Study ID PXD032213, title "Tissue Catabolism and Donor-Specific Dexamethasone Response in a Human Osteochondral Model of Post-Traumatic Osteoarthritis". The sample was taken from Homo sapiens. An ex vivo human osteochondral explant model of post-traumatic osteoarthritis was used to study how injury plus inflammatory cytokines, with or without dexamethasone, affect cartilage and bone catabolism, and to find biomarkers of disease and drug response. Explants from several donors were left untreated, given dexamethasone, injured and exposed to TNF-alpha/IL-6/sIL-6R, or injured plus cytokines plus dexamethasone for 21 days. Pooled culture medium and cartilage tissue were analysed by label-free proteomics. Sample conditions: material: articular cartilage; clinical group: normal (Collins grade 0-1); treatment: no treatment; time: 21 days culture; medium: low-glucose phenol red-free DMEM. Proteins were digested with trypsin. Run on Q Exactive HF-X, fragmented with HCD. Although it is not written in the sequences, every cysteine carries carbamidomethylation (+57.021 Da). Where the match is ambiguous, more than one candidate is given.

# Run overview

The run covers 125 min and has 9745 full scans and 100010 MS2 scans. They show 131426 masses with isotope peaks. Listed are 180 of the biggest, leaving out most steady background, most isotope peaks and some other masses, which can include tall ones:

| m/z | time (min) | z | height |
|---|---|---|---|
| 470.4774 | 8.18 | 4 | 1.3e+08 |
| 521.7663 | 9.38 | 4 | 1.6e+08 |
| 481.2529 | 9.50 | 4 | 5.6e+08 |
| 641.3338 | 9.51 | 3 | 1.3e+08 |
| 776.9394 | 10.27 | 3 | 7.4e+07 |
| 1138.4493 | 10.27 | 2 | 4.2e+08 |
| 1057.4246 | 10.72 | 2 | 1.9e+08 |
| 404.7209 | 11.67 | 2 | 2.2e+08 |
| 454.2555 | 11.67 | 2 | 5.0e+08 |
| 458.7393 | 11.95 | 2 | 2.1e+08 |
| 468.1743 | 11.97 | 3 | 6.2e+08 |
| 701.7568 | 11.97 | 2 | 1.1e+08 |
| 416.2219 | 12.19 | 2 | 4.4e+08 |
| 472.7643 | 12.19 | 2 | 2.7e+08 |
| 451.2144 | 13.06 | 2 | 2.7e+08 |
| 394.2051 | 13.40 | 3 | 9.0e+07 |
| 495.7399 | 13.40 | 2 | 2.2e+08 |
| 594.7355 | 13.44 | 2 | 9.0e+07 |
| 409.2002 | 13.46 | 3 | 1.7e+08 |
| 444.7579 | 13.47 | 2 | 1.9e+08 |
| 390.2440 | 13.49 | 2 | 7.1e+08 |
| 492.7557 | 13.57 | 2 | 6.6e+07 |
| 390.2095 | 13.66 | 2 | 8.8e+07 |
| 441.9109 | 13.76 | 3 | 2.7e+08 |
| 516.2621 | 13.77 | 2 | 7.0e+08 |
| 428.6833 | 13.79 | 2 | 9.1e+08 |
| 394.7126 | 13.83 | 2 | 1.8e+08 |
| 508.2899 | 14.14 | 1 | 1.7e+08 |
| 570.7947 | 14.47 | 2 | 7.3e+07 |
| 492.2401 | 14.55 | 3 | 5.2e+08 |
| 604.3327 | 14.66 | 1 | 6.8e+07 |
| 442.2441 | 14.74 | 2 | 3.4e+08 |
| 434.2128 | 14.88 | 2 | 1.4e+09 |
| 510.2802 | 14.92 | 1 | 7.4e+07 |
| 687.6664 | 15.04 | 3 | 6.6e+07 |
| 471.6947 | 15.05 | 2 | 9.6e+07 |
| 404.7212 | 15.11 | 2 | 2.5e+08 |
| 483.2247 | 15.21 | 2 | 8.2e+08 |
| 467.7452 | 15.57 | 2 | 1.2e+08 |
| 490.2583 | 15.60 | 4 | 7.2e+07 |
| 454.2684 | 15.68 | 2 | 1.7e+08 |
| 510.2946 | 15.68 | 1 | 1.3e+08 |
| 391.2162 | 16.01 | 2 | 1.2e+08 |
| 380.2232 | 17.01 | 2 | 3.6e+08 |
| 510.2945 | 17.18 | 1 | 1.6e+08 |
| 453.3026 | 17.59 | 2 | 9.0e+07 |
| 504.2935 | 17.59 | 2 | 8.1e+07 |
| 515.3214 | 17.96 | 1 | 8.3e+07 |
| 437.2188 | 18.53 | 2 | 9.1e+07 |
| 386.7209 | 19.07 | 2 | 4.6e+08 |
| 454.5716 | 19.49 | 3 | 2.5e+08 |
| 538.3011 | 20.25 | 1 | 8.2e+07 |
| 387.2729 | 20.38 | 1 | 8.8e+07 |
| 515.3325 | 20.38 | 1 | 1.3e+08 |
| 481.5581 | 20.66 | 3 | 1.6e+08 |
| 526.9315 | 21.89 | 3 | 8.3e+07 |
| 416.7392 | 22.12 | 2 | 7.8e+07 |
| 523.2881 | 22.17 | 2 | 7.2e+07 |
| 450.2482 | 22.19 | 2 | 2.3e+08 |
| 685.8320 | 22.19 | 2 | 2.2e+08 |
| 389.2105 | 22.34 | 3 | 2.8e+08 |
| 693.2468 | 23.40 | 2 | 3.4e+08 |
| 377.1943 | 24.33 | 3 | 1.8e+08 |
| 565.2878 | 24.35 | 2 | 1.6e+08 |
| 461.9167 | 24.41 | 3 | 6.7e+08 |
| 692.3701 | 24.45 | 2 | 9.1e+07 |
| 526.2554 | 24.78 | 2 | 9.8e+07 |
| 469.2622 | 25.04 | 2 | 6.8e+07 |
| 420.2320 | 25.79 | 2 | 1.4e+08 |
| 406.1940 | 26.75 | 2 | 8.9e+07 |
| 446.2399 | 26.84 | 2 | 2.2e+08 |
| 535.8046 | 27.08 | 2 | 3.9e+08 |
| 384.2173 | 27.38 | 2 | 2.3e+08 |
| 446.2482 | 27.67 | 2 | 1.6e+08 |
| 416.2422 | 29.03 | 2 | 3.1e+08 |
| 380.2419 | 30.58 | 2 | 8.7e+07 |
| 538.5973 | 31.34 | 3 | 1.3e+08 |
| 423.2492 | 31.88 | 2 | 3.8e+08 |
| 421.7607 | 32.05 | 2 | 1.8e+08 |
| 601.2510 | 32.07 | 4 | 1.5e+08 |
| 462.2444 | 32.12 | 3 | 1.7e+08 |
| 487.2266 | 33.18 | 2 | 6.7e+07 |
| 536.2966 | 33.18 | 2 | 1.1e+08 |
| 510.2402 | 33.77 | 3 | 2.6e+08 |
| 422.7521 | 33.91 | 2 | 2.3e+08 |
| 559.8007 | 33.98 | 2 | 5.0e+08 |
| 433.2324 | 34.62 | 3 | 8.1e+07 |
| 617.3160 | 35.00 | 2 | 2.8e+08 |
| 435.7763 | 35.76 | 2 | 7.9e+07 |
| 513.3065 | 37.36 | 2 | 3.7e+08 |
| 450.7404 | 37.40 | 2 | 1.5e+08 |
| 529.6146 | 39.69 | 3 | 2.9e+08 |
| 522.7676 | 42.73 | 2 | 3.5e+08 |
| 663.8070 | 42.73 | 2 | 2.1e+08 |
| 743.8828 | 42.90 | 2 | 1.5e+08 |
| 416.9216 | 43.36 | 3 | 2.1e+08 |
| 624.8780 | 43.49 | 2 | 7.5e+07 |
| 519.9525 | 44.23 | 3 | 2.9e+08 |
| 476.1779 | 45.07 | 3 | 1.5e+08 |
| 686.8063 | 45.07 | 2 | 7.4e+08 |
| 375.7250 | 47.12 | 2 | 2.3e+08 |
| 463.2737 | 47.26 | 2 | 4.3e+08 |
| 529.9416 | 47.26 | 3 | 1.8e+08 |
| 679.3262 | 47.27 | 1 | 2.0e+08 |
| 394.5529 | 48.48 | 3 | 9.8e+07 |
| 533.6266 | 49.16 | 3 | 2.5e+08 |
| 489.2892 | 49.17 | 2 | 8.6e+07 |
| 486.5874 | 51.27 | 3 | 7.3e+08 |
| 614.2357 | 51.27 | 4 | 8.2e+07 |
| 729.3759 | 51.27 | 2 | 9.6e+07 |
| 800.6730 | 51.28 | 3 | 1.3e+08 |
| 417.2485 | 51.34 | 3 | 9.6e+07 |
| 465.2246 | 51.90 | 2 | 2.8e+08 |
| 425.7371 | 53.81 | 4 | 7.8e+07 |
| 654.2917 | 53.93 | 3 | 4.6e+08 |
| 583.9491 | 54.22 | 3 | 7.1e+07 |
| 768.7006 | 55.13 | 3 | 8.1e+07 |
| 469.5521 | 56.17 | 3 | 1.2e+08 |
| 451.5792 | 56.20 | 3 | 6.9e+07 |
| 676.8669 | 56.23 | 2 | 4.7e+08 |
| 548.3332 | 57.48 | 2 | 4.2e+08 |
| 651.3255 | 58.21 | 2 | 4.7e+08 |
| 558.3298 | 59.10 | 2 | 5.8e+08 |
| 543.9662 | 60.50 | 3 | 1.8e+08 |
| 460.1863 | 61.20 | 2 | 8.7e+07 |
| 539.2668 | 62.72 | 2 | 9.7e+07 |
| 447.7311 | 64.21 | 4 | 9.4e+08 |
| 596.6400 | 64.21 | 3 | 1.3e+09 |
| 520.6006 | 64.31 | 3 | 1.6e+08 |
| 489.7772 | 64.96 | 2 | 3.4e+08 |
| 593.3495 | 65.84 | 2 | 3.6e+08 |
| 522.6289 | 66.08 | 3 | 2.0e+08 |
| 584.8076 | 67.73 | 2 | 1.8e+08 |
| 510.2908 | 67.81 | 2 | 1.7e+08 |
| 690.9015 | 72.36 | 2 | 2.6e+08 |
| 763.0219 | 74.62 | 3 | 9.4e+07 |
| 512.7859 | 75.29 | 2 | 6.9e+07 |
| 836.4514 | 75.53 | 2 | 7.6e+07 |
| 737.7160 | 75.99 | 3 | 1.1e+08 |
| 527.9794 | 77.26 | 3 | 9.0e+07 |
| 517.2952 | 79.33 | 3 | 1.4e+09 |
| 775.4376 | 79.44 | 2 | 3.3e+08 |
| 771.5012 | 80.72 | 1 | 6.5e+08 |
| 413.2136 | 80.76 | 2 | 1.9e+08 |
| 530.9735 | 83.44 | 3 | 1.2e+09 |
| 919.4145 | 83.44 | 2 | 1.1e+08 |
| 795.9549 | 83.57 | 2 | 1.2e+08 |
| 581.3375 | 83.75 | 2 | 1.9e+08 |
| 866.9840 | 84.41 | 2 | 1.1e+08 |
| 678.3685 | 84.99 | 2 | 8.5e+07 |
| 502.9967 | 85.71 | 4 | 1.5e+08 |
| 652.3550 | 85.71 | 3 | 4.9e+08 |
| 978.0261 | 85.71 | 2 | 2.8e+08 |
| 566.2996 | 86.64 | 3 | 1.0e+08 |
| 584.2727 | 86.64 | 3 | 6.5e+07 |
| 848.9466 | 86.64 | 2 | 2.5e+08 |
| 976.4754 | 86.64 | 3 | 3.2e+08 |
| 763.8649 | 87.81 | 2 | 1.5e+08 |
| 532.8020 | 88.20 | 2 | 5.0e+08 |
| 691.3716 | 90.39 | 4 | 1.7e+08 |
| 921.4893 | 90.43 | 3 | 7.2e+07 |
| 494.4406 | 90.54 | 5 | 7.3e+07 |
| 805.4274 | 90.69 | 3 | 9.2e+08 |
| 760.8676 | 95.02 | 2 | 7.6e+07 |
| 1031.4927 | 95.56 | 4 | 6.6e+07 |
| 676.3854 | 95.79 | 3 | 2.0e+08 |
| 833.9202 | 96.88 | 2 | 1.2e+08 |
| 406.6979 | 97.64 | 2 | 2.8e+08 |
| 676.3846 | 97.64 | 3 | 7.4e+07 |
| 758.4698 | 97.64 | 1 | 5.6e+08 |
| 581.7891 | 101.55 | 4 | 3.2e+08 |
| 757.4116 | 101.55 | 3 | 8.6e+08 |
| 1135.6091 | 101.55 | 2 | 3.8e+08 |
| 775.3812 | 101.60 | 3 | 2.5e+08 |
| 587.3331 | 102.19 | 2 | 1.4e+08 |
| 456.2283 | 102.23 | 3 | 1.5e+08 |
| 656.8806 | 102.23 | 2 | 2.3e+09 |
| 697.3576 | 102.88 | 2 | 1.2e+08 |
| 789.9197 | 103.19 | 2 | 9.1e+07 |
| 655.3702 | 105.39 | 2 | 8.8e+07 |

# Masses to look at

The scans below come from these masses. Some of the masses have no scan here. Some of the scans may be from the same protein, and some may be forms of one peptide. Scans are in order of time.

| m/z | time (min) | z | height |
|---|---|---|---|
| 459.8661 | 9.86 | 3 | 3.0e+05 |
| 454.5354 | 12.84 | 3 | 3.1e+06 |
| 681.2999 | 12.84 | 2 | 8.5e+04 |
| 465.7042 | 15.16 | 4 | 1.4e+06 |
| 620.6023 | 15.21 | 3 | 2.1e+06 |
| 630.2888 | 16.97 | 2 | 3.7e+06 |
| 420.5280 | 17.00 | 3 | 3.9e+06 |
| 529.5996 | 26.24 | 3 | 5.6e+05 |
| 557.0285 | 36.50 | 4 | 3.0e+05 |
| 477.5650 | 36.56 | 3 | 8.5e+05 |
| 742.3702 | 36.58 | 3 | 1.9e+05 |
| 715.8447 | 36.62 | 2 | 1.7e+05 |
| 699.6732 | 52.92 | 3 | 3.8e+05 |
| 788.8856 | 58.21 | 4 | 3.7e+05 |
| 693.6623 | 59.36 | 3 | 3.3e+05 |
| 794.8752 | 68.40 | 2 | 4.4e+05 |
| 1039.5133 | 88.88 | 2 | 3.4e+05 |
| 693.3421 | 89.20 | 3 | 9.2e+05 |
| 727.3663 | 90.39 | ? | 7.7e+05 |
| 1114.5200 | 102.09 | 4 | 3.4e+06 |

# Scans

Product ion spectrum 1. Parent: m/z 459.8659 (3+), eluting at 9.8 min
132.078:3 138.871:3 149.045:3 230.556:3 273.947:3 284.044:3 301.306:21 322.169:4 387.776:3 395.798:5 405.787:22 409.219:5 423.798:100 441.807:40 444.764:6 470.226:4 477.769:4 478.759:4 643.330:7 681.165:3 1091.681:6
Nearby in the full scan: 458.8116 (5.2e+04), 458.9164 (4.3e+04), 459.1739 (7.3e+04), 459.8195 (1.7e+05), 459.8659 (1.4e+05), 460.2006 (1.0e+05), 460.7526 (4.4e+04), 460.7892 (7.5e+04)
What each peak is: 409.219 (y3 +YAR) | 643.330 (y5 +PH) | 322.169 (y5(2+)) | 470.226 (y8-NH3(2+))
Best hit: NCM(+15.99)QANPHYAR [0.60]

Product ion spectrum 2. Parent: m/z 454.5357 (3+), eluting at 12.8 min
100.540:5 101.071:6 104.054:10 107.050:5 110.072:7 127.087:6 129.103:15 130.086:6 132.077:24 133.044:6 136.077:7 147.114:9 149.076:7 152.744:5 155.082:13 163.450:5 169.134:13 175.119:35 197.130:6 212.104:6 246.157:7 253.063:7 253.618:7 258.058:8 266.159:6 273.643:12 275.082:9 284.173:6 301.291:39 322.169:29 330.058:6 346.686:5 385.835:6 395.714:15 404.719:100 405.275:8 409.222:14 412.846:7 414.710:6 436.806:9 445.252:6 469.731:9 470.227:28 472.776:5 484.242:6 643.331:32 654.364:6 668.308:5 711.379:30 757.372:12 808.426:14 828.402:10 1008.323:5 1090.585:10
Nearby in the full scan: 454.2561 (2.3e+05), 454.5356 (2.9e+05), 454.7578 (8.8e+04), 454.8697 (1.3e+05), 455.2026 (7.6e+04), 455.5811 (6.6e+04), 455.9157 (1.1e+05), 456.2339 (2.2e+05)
What each peak is: 175.119 (y1 +R) | 246.157 (y2 +A) | 409.222 (y3 +Y) | 273.643 (y4(2+) +H) | 643.331 (y5 +P) | 322.169 (y5(2+)) | 757.372 (y6 +N) | 828.402 (y7 +A) | 414.710 (y7(2+)) | 275.082 (b2 +NC) | 470.227 (y8-NH3(2+)) | 258.058 (b2-NH3) | 101.071 (immonium Q) | 104.054 (immonium M) | 110.072 (immonium H) | 133.044 (immonium C(cam)) | 136.077 (immonium Y)
Best hit: NCMQANPHYAR [0.99]

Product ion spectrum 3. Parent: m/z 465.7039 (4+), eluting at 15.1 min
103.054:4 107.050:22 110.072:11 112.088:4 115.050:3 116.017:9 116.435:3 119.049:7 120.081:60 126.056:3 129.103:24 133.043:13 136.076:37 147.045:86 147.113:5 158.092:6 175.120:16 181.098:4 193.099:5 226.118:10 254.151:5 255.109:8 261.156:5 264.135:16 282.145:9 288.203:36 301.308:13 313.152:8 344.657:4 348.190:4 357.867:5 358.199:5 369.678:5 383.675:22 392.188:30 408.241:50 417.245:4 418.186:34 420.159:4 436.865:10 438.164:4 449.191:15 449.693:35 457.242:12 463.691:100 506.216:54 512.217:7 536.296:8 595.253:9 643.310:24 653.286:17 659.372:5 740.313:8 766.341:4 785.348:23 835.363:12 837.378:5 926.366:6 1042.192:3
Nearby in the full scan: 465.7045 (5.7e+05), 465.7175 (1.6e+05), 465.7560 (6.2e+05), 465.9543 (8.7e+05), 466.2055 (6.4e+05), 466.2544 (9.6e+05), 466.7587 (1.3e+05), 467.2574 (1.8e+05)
What each peak is: 175.120 (y1 +R) | 449.191 (y4 +GGC) | 506.216 (y5 +G) | 653.286 (y6 +F) | 740.313 (y7 +S) | 837.378 (y8 +P) | 766.341 (b7) | 383.675 (b7(2+)) | 926.366 (b8 +C) | 463.691 (b8(2+)) | 512.217 (b9(2+) +P) | 158.092 (y1-NH3) | 595.253 (b11-H2O(2+)) | 264.135 (internal-PPS-H2O) | 282.145 (internal-PPS) | 110.072 (immonium H) | 112.088 (immonium R-NH3) | 120.081 (immonium F) | 133.043 (immonium C(cam))
Best hit: HGRPCSACPPSFGGGCR [0.99]

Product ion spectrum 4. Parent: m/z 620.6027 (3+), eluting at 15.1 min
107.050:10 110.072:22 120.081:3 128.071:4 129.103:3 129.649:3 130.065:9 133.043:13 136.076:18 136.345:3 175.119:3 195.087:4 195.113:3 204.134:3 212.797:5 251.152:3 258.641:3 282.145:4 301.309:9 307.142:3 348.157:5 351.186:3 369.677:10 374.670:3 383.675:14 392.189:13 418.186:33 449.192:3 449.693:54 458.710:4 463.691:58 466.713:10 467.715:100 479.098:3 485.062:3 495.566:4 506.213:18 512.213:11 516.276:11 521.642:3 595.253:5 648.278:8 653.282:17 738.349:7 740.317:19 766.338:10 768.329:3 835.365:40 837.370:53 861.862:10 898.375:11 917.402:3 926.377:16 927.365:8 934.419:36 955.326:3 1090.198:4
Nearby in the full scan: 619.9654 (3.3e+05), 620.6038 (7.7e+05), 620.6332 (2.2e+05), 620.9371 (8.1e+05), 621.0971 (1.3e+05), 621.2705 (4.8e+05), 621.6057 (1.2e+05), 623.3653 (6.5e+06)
The same neutral mass as scan 3, at another charge and at about the same time. Shared peaks include scan 3's b8(2+), b9(2+), y1, y4, y5, y6, y7 and y8.
What each peak is: 175.119 (y1 +R) | 449.192 (y4 +GGC) | 506.213 (y5 +G) | 653.282 (y6 +F) | 740.317 (y7 +S) | 837.370 (y8 +P) | 934.419 (y9 +P) | 467.715 (y9(2+)) | 861.862 (y16(2+)) | 195.087 (b2 +HG) | 351.186 (b3 +R) | 348.157 (b6(2+) +PCS) | 766.338 (b7 +A) | 383.675 (b7(2+)) | 926.377 (b8 +C) | 463.691 (b8(2+)) | 512.213 (b9(2+) +P) | 917.402 (y9-NH3) | 458.710 (y9-H2O(2+)) | 374.670 (b7-H2O(2+)) | 595.253 (b11-H2O(2+)) | 738.349 (a7) | 898.375 (a8) | 195.113 (internal-PP) | 282.145 (internal-PPS) | 110.072 (immonium H) | 120.081 (immonium F) | 133.043 (immonium C(cam))
Best hit: HGRPCSACPPSFGGGCR [0.99]

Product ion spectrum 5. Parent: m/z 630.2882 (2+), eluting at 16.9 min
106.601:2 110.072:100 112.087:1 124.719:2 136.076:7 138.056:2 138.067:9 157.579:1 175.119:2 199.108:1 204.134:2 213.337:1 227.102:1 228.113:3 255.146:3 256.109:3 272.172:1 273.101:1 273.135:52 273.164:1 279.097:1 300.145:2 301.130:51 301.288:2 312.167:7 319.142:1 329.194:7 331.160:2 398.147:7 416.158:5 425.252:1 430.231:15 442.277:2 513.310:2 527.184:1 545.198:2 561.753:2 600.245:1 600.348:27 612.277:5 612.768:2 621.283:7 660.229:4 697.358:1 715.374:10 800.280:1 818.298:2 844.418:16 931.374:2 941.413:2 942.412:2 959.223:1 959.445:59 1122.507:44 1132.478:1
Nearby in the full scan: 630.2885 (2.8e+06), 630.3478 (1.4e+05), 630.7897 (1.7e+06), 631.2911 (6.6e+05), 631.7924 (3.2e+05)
What each peak is: 175.119 (y1 +R) | 272.172 (y2 +P) | 329.194 (y3 +G) | 442.277 (y4 +I) | 513.310 (y5 +A) | 600.348 (y6 +S) | 715.374 (y7 +D) | 844.418 (y8 +E) | 959.445 (y9 +D) | 1122.507 (y10 +Y) | 561.753 (y10(2+)) | 301.130 (b2 +HY) | 416.158 (b3 +D) | 545.198 (b4 +E) | 660.229 (b5 +D) | 818.298 (b7 +SA) | 931.374 (b8 +I) | 255.146 (y2-NH3) | 312.167 (y3-NH3) | 425.252 (y4-NH3) | 697.358 (y7-H2O) | 942.412 (y9-NH3) | 398.147 (b3-H2O) | 527.184 (b4-H2O) | 800.280 (b7-H2O) | 273.135 (a2) | 621.283 (precursor-H2O(2+)) | 279.097 (internal-YD) | 110.072 (immonium H) | 112.087 (immonium R-NH3) | 136.076 (immonium Y)
Best hit: HYDEDSAIGPR [0.99]

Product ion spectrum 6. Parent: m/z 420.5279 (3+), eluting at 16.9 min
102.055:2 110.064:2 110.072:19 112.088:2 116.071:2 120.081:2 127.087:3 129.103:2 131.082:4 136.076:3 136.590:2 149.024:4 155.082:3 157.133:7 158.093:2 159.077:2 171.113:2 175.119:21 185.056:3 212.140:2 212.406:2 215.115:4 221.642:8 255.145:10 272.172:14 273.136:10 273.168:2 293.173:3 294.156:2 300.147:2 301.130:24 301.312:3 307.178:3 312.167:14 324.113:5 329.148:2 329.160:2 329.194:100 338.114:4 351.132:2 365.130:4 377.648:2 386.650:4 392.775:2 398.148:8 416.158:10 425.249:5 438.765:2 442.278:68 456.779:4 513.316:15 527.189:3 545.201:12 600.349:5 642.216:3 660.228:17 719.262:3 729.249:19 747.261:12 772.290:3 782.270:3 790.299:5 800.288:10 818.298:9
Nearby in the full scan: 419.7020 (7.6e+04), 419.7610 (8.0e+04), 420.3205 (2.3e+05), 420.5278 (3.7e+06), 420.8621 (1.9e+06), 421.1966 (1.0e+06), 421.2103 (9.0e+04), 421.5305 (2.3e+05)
The same neutral mass as scan 5, in a different charge state and at about the same time. Recurring here: scan 5's b5, b7, y1, y2, y3, y4, y5 and y6.
What each peak is: 175.119 (y1 +R) | 272.172 (y2 +P) | 136.590 (y2(2+)) | 329.194 (y3 +G) | 442.278 (y4 +I) | 221.642 (y4(2+)) | 513.316 (y5 +A) | 600.349 (y6 +S) | 301.130 (b2 +HY) | 416.158 (b3 +D) | 545.201 (b4 +E) | 660.228 (b5 +D) | 747.261 (b6 +S) | 818.298 (b7 +A) | 158.093 (y1-NH3) | 255.145 (y2-NH3) | 312.167 (y3-NH3) | 425.249 (y4-NH3) | 398.148 (b3-H2O) | 527.189 (b4-H2O) | 642.216 (b5-H2O) | 729.249 (b6-H2O) | 365.130 (b6-H2O(2+)) | 800.288 (b7-H2O) | 273.136 (a2) | 719.262 (a6) | 790.299 (a7) | 127.087 (internal-GP-CO) | 131.082 (internal-SA-CO) | 155.082 (internal-GP) | 159.077 (internal-SA) | 171.113 (internal-IG) | 102.055 (immonium E) | 110.072 (immonium H) | 112.088 (immonium R-NH3) | 136.076 (immonium Y)
Best hit: HYDEDSAIGPR [0.99]

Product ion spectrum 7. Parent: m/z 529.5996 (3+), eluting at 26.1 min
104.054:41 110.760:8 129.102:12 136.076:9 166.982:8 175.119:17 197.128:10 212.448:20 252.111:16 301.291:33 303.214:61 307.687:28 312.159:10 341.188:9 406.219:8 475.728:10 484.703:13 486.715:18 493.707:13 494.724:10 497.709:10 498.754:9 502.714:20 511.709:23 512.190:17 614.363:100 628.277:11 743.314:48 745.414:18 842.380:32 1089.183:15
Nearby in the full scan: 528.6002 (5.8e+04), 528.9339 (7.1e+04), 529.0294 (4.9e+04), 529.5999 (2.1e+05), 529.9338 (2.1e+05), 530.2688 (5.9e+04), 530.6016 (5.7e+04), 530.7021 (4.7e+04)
What each peak is: 175.119 (y1 +R) | 303.214 (y2 +K) | 614.363 (y5 +PVD) | 307.687 (y5(2+)) | 745.414 (y6 +M) | 252.111 (b2 +NH) | 628.277 (b6) | 743.314 (b7 +D) | 842.380 (b8 +V) | 512.190 (b5-NH3) | 197.128 (internal-PV) | 104.054 (immonium M) | 136.076 (immonium Y)
Best hit: NHGGYVDVMPVDKR [0.99]

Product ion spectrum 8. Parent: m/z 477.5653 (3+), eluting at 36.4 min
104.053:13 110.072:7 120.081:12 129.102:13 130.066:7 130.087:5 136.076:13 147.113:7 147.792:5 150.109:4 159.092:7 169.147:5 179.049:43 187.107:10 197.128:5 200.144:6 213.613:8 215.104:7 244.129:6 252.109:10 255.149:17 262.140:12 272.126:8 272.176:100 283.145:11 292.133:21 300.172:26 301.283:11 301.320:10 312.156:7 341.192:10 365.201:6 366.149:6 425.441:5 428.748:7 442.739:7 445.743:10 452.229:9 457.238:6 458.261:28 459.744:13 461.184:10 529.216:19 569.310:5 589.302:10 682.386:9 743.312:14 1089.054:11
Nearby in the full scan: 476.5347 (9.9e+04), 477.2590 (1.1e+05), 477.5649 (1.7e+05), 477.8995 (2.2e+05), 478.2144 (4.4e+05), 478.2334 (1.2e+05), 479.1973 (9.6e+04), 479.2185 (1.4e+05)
Compared with scan 7, this peptide measures about 156.10 Da lighter. The peaks in common include that scan's b2 and b7. Shifted by that mass: that scan's y2 to 147.113 (y1 here), y5 to 458.261 (y4 here), y6 to 589.302 (y5 here).
What each peak is: 147.113 (y1 +K) | 262.140 (y2 +D) | 458.261 (y4 +PV) | 589.302 (y5 +M) | 252.109 (b2 +NH) | 366.149 (b4 +GG) | 529.216 (b5 +Y) | 743.312 (b7 +VD) | 129.102 (y1-H2O) | 130.087 (y1-NH3) | 244.129 (y2-H2O) | 312.156 (internal-PVD) | 104.053 (immonium M) | 110.072 (immonium H) | 136.076 (immonium Y)
Best hit: NHGGYVDVMPVDK [0.99]

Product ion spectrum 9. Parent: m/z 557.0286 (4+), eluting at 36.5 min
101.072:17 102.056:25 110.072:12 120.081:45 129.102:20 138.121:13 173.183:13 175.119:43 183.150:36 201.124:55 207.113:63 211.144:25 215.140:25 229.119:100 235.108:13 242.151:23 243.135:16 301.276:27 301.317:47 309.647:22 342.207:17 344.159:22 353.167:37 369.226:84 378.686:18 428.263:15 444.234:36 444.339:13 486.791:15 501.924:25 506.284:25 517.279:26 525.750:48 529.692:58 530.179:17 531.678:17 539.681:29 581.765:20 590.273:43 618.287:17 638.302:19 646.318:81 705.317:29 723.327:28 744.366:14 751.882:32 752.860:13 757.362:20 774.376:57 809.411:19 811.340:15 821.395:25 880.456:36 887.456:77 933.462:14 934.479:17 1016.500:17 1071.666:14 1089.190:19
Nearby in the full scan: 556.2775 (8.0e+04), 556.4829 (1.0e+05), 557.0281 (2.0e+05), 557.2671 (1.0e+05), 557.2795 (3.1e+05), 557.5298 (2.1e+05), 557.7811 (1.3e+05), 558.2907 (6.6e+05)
What each peak is: 175.119 (y1 +R) | 369.226 (y3 +PP) | 506.284 (y4 +H) | 821.395 (y7 +AED) | 525.750 (y9(2+) +TQ) | 590.273 (y10(2+) +E) | 751.882 (y13(2+) +PLL) | 723.327 (b6) | 933.462 (b8 +PL) | 581.765 (y10-NH3(2+)) | 638.302 (y11-NH3(2+)) | 618.287 (b5-H2O) | 309.647 (b5-H2O(2+)) | 705.317 (b6-H2O) | 353.167 (b6-H2O(2+)) | 101.072 (immonium Q) | 102.056 (immonium E) | 110.072 (immonium H)
Best hit: KDYQTSPLLETQAEDHPPR [0.90]

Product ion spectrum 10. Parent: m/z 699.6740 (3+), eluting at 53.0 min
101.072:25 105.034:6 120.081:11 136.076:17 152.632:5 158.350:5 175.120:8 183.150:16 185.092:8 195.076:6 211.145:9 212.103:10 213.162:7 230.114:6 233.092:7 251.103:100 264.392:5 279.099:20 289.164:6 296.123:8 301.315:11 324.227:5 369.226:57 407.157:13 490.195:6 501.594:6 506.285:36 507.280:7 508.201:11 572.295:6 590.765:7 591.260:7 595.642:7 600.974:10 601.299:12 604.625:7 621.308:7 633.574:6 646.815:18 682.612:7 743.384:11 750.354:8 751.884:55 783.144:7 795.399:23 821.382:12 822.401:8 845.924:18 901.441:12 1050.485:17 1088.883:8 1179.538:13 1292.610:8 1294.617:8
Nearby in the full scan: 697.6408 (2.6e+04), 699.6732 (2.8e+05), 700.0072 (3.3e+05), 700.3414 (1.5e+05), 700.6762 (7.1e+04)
Relative to scan 9, this peptide measures about 128.09 Da lighter. Recurring here: scan 9's y1, y3, y4, y7 and y13(2+).
What each peak is: 175.120 (y1 +R) | 369.226 (y3 +PP) | 506.285 (y4 +H) | 621.308 (y5 +D) | 750.354 (y6 +E) | 821.382 (y7 +A) | 1050.485 (y9 +TQ) | 1179.538 (y10 +E) | 1292.610 (y11 +L) | 646.815 (y11(2+)) | 751.884 (y13(2+) +PL) | 795.399 (y14(2+) +S) | 845.924 (y15(2+) +T) | 279.099 (b2 +DY) | 407.157 (b3 +Q) | 508.201 (b4 +T) | 743.384 (y13-NH3(2+)) | 490.195 (b4-H2O) | 901.441 (b8-NH3) | 251.103 (a2) | 183.150 (internal-PL-CO) | 185.092 (internal-SP) | 211.145 (internal-PL) | 212.103 (internal-QT-H2O) | 230.114 (internal-QT) | 324.227 (internal-PLL) | 101.072 (immonium Q) | 136.076 (immonium Y)
Best hit: DYQTSPLLETQAEDHPPR [0.99]

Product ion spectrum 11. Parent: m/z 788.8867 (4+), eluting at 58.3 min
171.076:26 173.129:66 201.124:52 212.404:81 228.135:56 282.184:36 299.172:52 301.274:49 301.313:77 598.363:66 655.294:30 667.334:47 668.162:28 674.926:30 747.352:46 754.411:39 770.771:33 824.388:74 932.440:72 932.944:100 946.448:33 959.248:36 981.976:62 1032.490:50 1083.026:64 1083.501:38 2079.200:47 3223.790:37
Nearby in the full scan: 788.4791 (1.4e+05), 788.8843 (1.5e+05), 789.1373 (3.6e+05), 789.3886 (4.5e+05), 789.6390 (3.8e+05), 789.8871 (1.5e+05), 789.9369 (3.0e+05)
What each peak is: 824.388 (y7) | 667.334 (y11(2+)) | 747.352 (y12(2+) +C) | 932.440 (y15(2+) +EQL) | 981.976 (y16(2+) +V) | 1032.490 (y17(2+) +T) | 1083.026 (y18(2+) +T) | 201.124 (b2 +VT) | 598.363 (b6) | 282.184 (b3-H2O) | 173.129 (a2) | 228.135 (internal-VQ) | 299.172 (internal-VQA) | 932.944 (y15(2+)+i)
Best hit: VTVQAVTCETTVEQLCPFHKPASHCPR [0.90]

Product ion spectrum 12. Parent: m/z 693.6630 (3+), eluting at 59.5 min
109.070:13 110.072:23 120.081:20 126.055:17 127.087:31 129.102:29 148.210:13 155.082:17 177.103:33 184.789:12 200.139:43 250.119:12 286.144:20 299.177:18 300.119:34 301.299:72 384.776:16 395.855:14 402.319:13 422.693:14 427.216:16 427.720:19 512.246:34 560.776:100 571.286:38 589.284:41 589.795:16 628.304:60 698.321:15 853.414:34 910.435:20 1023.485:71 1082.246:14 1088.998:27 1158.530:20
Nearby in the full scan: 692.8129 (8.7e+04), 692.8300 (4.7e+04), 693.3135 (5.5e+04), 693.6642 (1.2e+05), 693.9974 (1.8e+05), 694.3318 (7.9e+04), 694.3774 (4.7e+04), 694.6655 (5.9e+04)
What each peak is: 571.286 (y5) | 286.144 (y5(2+)) | 628.304 (y6 +G) | 853.414 (y8 +PQ) | 427.216 (y8(2+)) | 910.435 (y9 +G) | 1023.485 (y10 +P(+15.99)) | 512.246 (y10(2+)) | 560.776 (y11(2+) +P) | 589.284 (y12(2+) +G) | 177.103 (a2) | 127.087 (internal-GP-CO) | 155.082 (internal-GP) | 300.119 (internal-P(+15.99)GE) | 120.081 (immonium F)
Best hit: GFP(+15.99)GEMGPIGPP(+15.99)GPQGPP(+15.99)GER [0.30]

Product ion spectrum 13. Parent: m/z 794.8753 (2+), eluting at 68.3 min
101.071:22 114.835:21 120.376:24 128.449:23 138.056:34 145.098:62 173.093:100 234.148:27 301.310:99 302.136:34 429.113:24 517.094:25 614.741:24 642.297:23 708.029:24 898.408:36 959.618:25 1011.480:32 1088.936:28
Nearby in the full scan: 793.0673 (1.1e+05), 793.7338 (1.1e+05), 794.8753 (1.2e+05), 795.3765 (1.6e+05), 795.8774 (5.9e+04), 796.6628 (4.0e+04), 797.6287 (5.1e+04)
What each peak is: 234.148 (y2 +SK) | 642.297 (y5 +MNY) | 898.408 (y7 +QQ) | 1011.480 (y8 +L) | 173.093 (b2 +TA) | 302.136 (b3 +E) | 145.098 (a2) | 101.071 (immonium Q)
Best hit: TAEEFLQQMNYSK [0.99]

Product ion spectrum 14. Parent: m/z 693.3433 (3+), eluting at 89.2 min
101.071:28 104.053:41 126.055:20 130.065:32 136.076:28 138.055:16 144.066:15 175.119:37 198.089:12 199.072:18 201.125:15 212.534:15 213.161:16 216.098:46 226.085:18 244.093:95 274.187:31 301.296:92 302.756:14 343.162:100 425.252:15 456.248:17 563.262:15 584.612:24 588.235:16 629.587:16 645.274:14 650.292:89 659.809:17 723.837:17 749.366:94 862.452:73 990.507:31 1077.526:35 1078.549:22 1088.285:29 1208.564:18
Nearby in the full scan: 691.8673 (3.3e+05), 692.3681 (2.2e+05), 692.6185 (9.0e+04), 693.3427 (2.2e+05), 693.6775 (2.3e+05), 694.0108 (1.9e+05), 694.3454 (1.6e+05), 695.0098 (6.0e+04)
What each peak is: 175.119 (y1 +R) | 274.187 (y2 +V) | 563.262 (y4 +CE) | 650.292 (y5 +S) | 749.366 (y6 +V) | 862.452 (y7 +I) | 990.507 (y8 +Q) | 1077.526 (y9 +S) | 1208.564 (y10 +M) | 244.093 (b2 +NE) | 343.162 (b3 +V) | 456.248 (b4 +I) | 659.809 (y11-H2O(2+)) | 723.837 (y12-H2O(2+)) | 226.085 (b2-H2O) | 216.098 (a2) | 201.125 (internal-IS) | 213.161 (internal-VI) | 101.071 (immonium Q) | 104.053 (immonium M)
Best hit: NEVISAQQMSQIVSCEVR [0.99]

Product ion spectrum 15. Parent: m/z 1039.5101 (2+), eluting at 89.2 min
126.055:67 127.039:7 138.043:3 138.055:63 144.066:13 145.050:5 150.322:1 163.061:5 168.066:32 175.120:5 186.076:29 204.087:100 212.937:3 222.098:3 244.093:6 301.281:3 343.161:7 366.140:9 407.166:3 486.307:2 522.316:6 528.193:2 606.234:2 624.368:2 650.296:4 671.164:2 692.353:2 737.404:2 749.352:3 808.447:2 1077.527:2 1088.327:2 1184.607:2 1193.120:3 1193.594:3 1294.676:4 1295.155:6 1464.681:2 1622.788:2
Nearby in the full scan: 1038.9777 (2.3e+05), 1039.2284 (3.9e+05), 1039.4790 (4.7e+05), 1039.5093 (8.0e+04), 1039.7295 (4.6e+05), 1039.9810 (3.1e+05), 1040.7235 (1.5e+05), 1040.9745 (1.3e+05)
Same neutral mass as scan 14, at another charge and at about the same time. Shared peaks include scan 14's b2, b3, y1, y5, y6 and y9.
What each peak is: 175.120 (y1 +R) | 650.296 (y5) | 749.352 (y6 +V) | 1077.527 (y9 +SQI) | 1464.681 (y12 +QQM) | 1622.788 (y14 +SA) | 244.093 (b2 +NE) | 343.161 (b3 +V)
Best hit: NEVISAQQMSQIVSCEVR [0.90]

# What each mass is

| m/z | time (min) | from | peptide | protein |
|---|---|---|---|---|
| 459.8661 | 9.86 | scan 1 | NCM(+15.99)QANPHYAR (uncertain) | CRISPLD1, if the peptide is right |
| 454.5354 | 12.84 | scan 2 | NCMQANPHYAR | CRISPLD1 |
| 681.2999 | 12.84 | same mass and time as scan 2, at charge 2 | NCMQANPHYAR | CRISPLD1 |
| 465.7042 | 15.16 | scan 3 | HGRPCSACPPSFGGGCR | CRISPLD1 |
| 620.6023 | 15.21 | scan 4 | HGRPCSACPPSFGGGCR | CRISPLD1 |
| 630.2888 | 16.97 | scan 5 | HYDEDSAIGPR | ECRG4 |
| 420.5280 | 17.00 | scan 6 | HYDEDSAIGPR | ECRG4 |
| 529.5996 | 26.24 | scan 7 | NHGGYVDVMPVDKR | CRISPLD1 |
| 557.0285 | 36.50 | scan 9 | KDYQTSPLLETQAEDHPPR | SCIN |
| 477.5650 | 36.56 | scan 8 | NHGGYVDVMPVDK | CRISPLD1 |
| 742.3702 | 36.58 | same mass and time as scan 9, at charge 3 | KDYQTSPLLETQAEDHPPR | SCIN |
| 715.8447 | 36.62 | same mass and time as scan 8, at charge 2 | NHGGYVDVMPVDK | CRISPLD1 |
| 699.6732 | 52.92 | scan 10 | DYQTSPLLETQAEDHPPR | SCIN |
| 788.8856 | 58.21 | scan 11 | VTVQAVTCETTVEQLCPFHKPASHCPR | CRISPLD1 |
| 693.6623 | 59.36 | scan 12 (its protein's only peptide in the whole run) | GFP(+15.99)GEMGPIGPP(+15.99)GPQGPP(+15.99)GER (only a guess) | COL10A1, if the peptide is right (rests on one peptide) |
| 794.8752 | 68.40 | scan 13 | TAEEFLQQMNYSK | SCIN |
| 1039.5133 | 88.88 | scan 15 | NEVISAQQMSQIVSCEVR | CRISPLD1 |
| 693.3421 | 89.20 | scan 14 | NEVISAQQMSQIVSCEVR | CRISPLD1 |
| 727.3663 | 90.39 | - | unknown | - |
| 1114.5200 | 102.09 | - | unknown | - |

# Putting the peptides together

- Scans 2, 3, 4, 7, 8, 11, 14 and 15: 6 peptides of Cysteine-rich secretory protein LCCL domain-containing 1 (CRISPLD1, Q9H336). These scans cover residues 220-236, 281-298, 389-415, 421-431 and 456-469 of its 500 residues. Scan 1 may belong here too.
- Scans 9, 10 and 13: 3 peptides of Scinderin (SCIN, Q9Y6U3). These scans cover residues 312-324 and 597-615 of its 715 residues.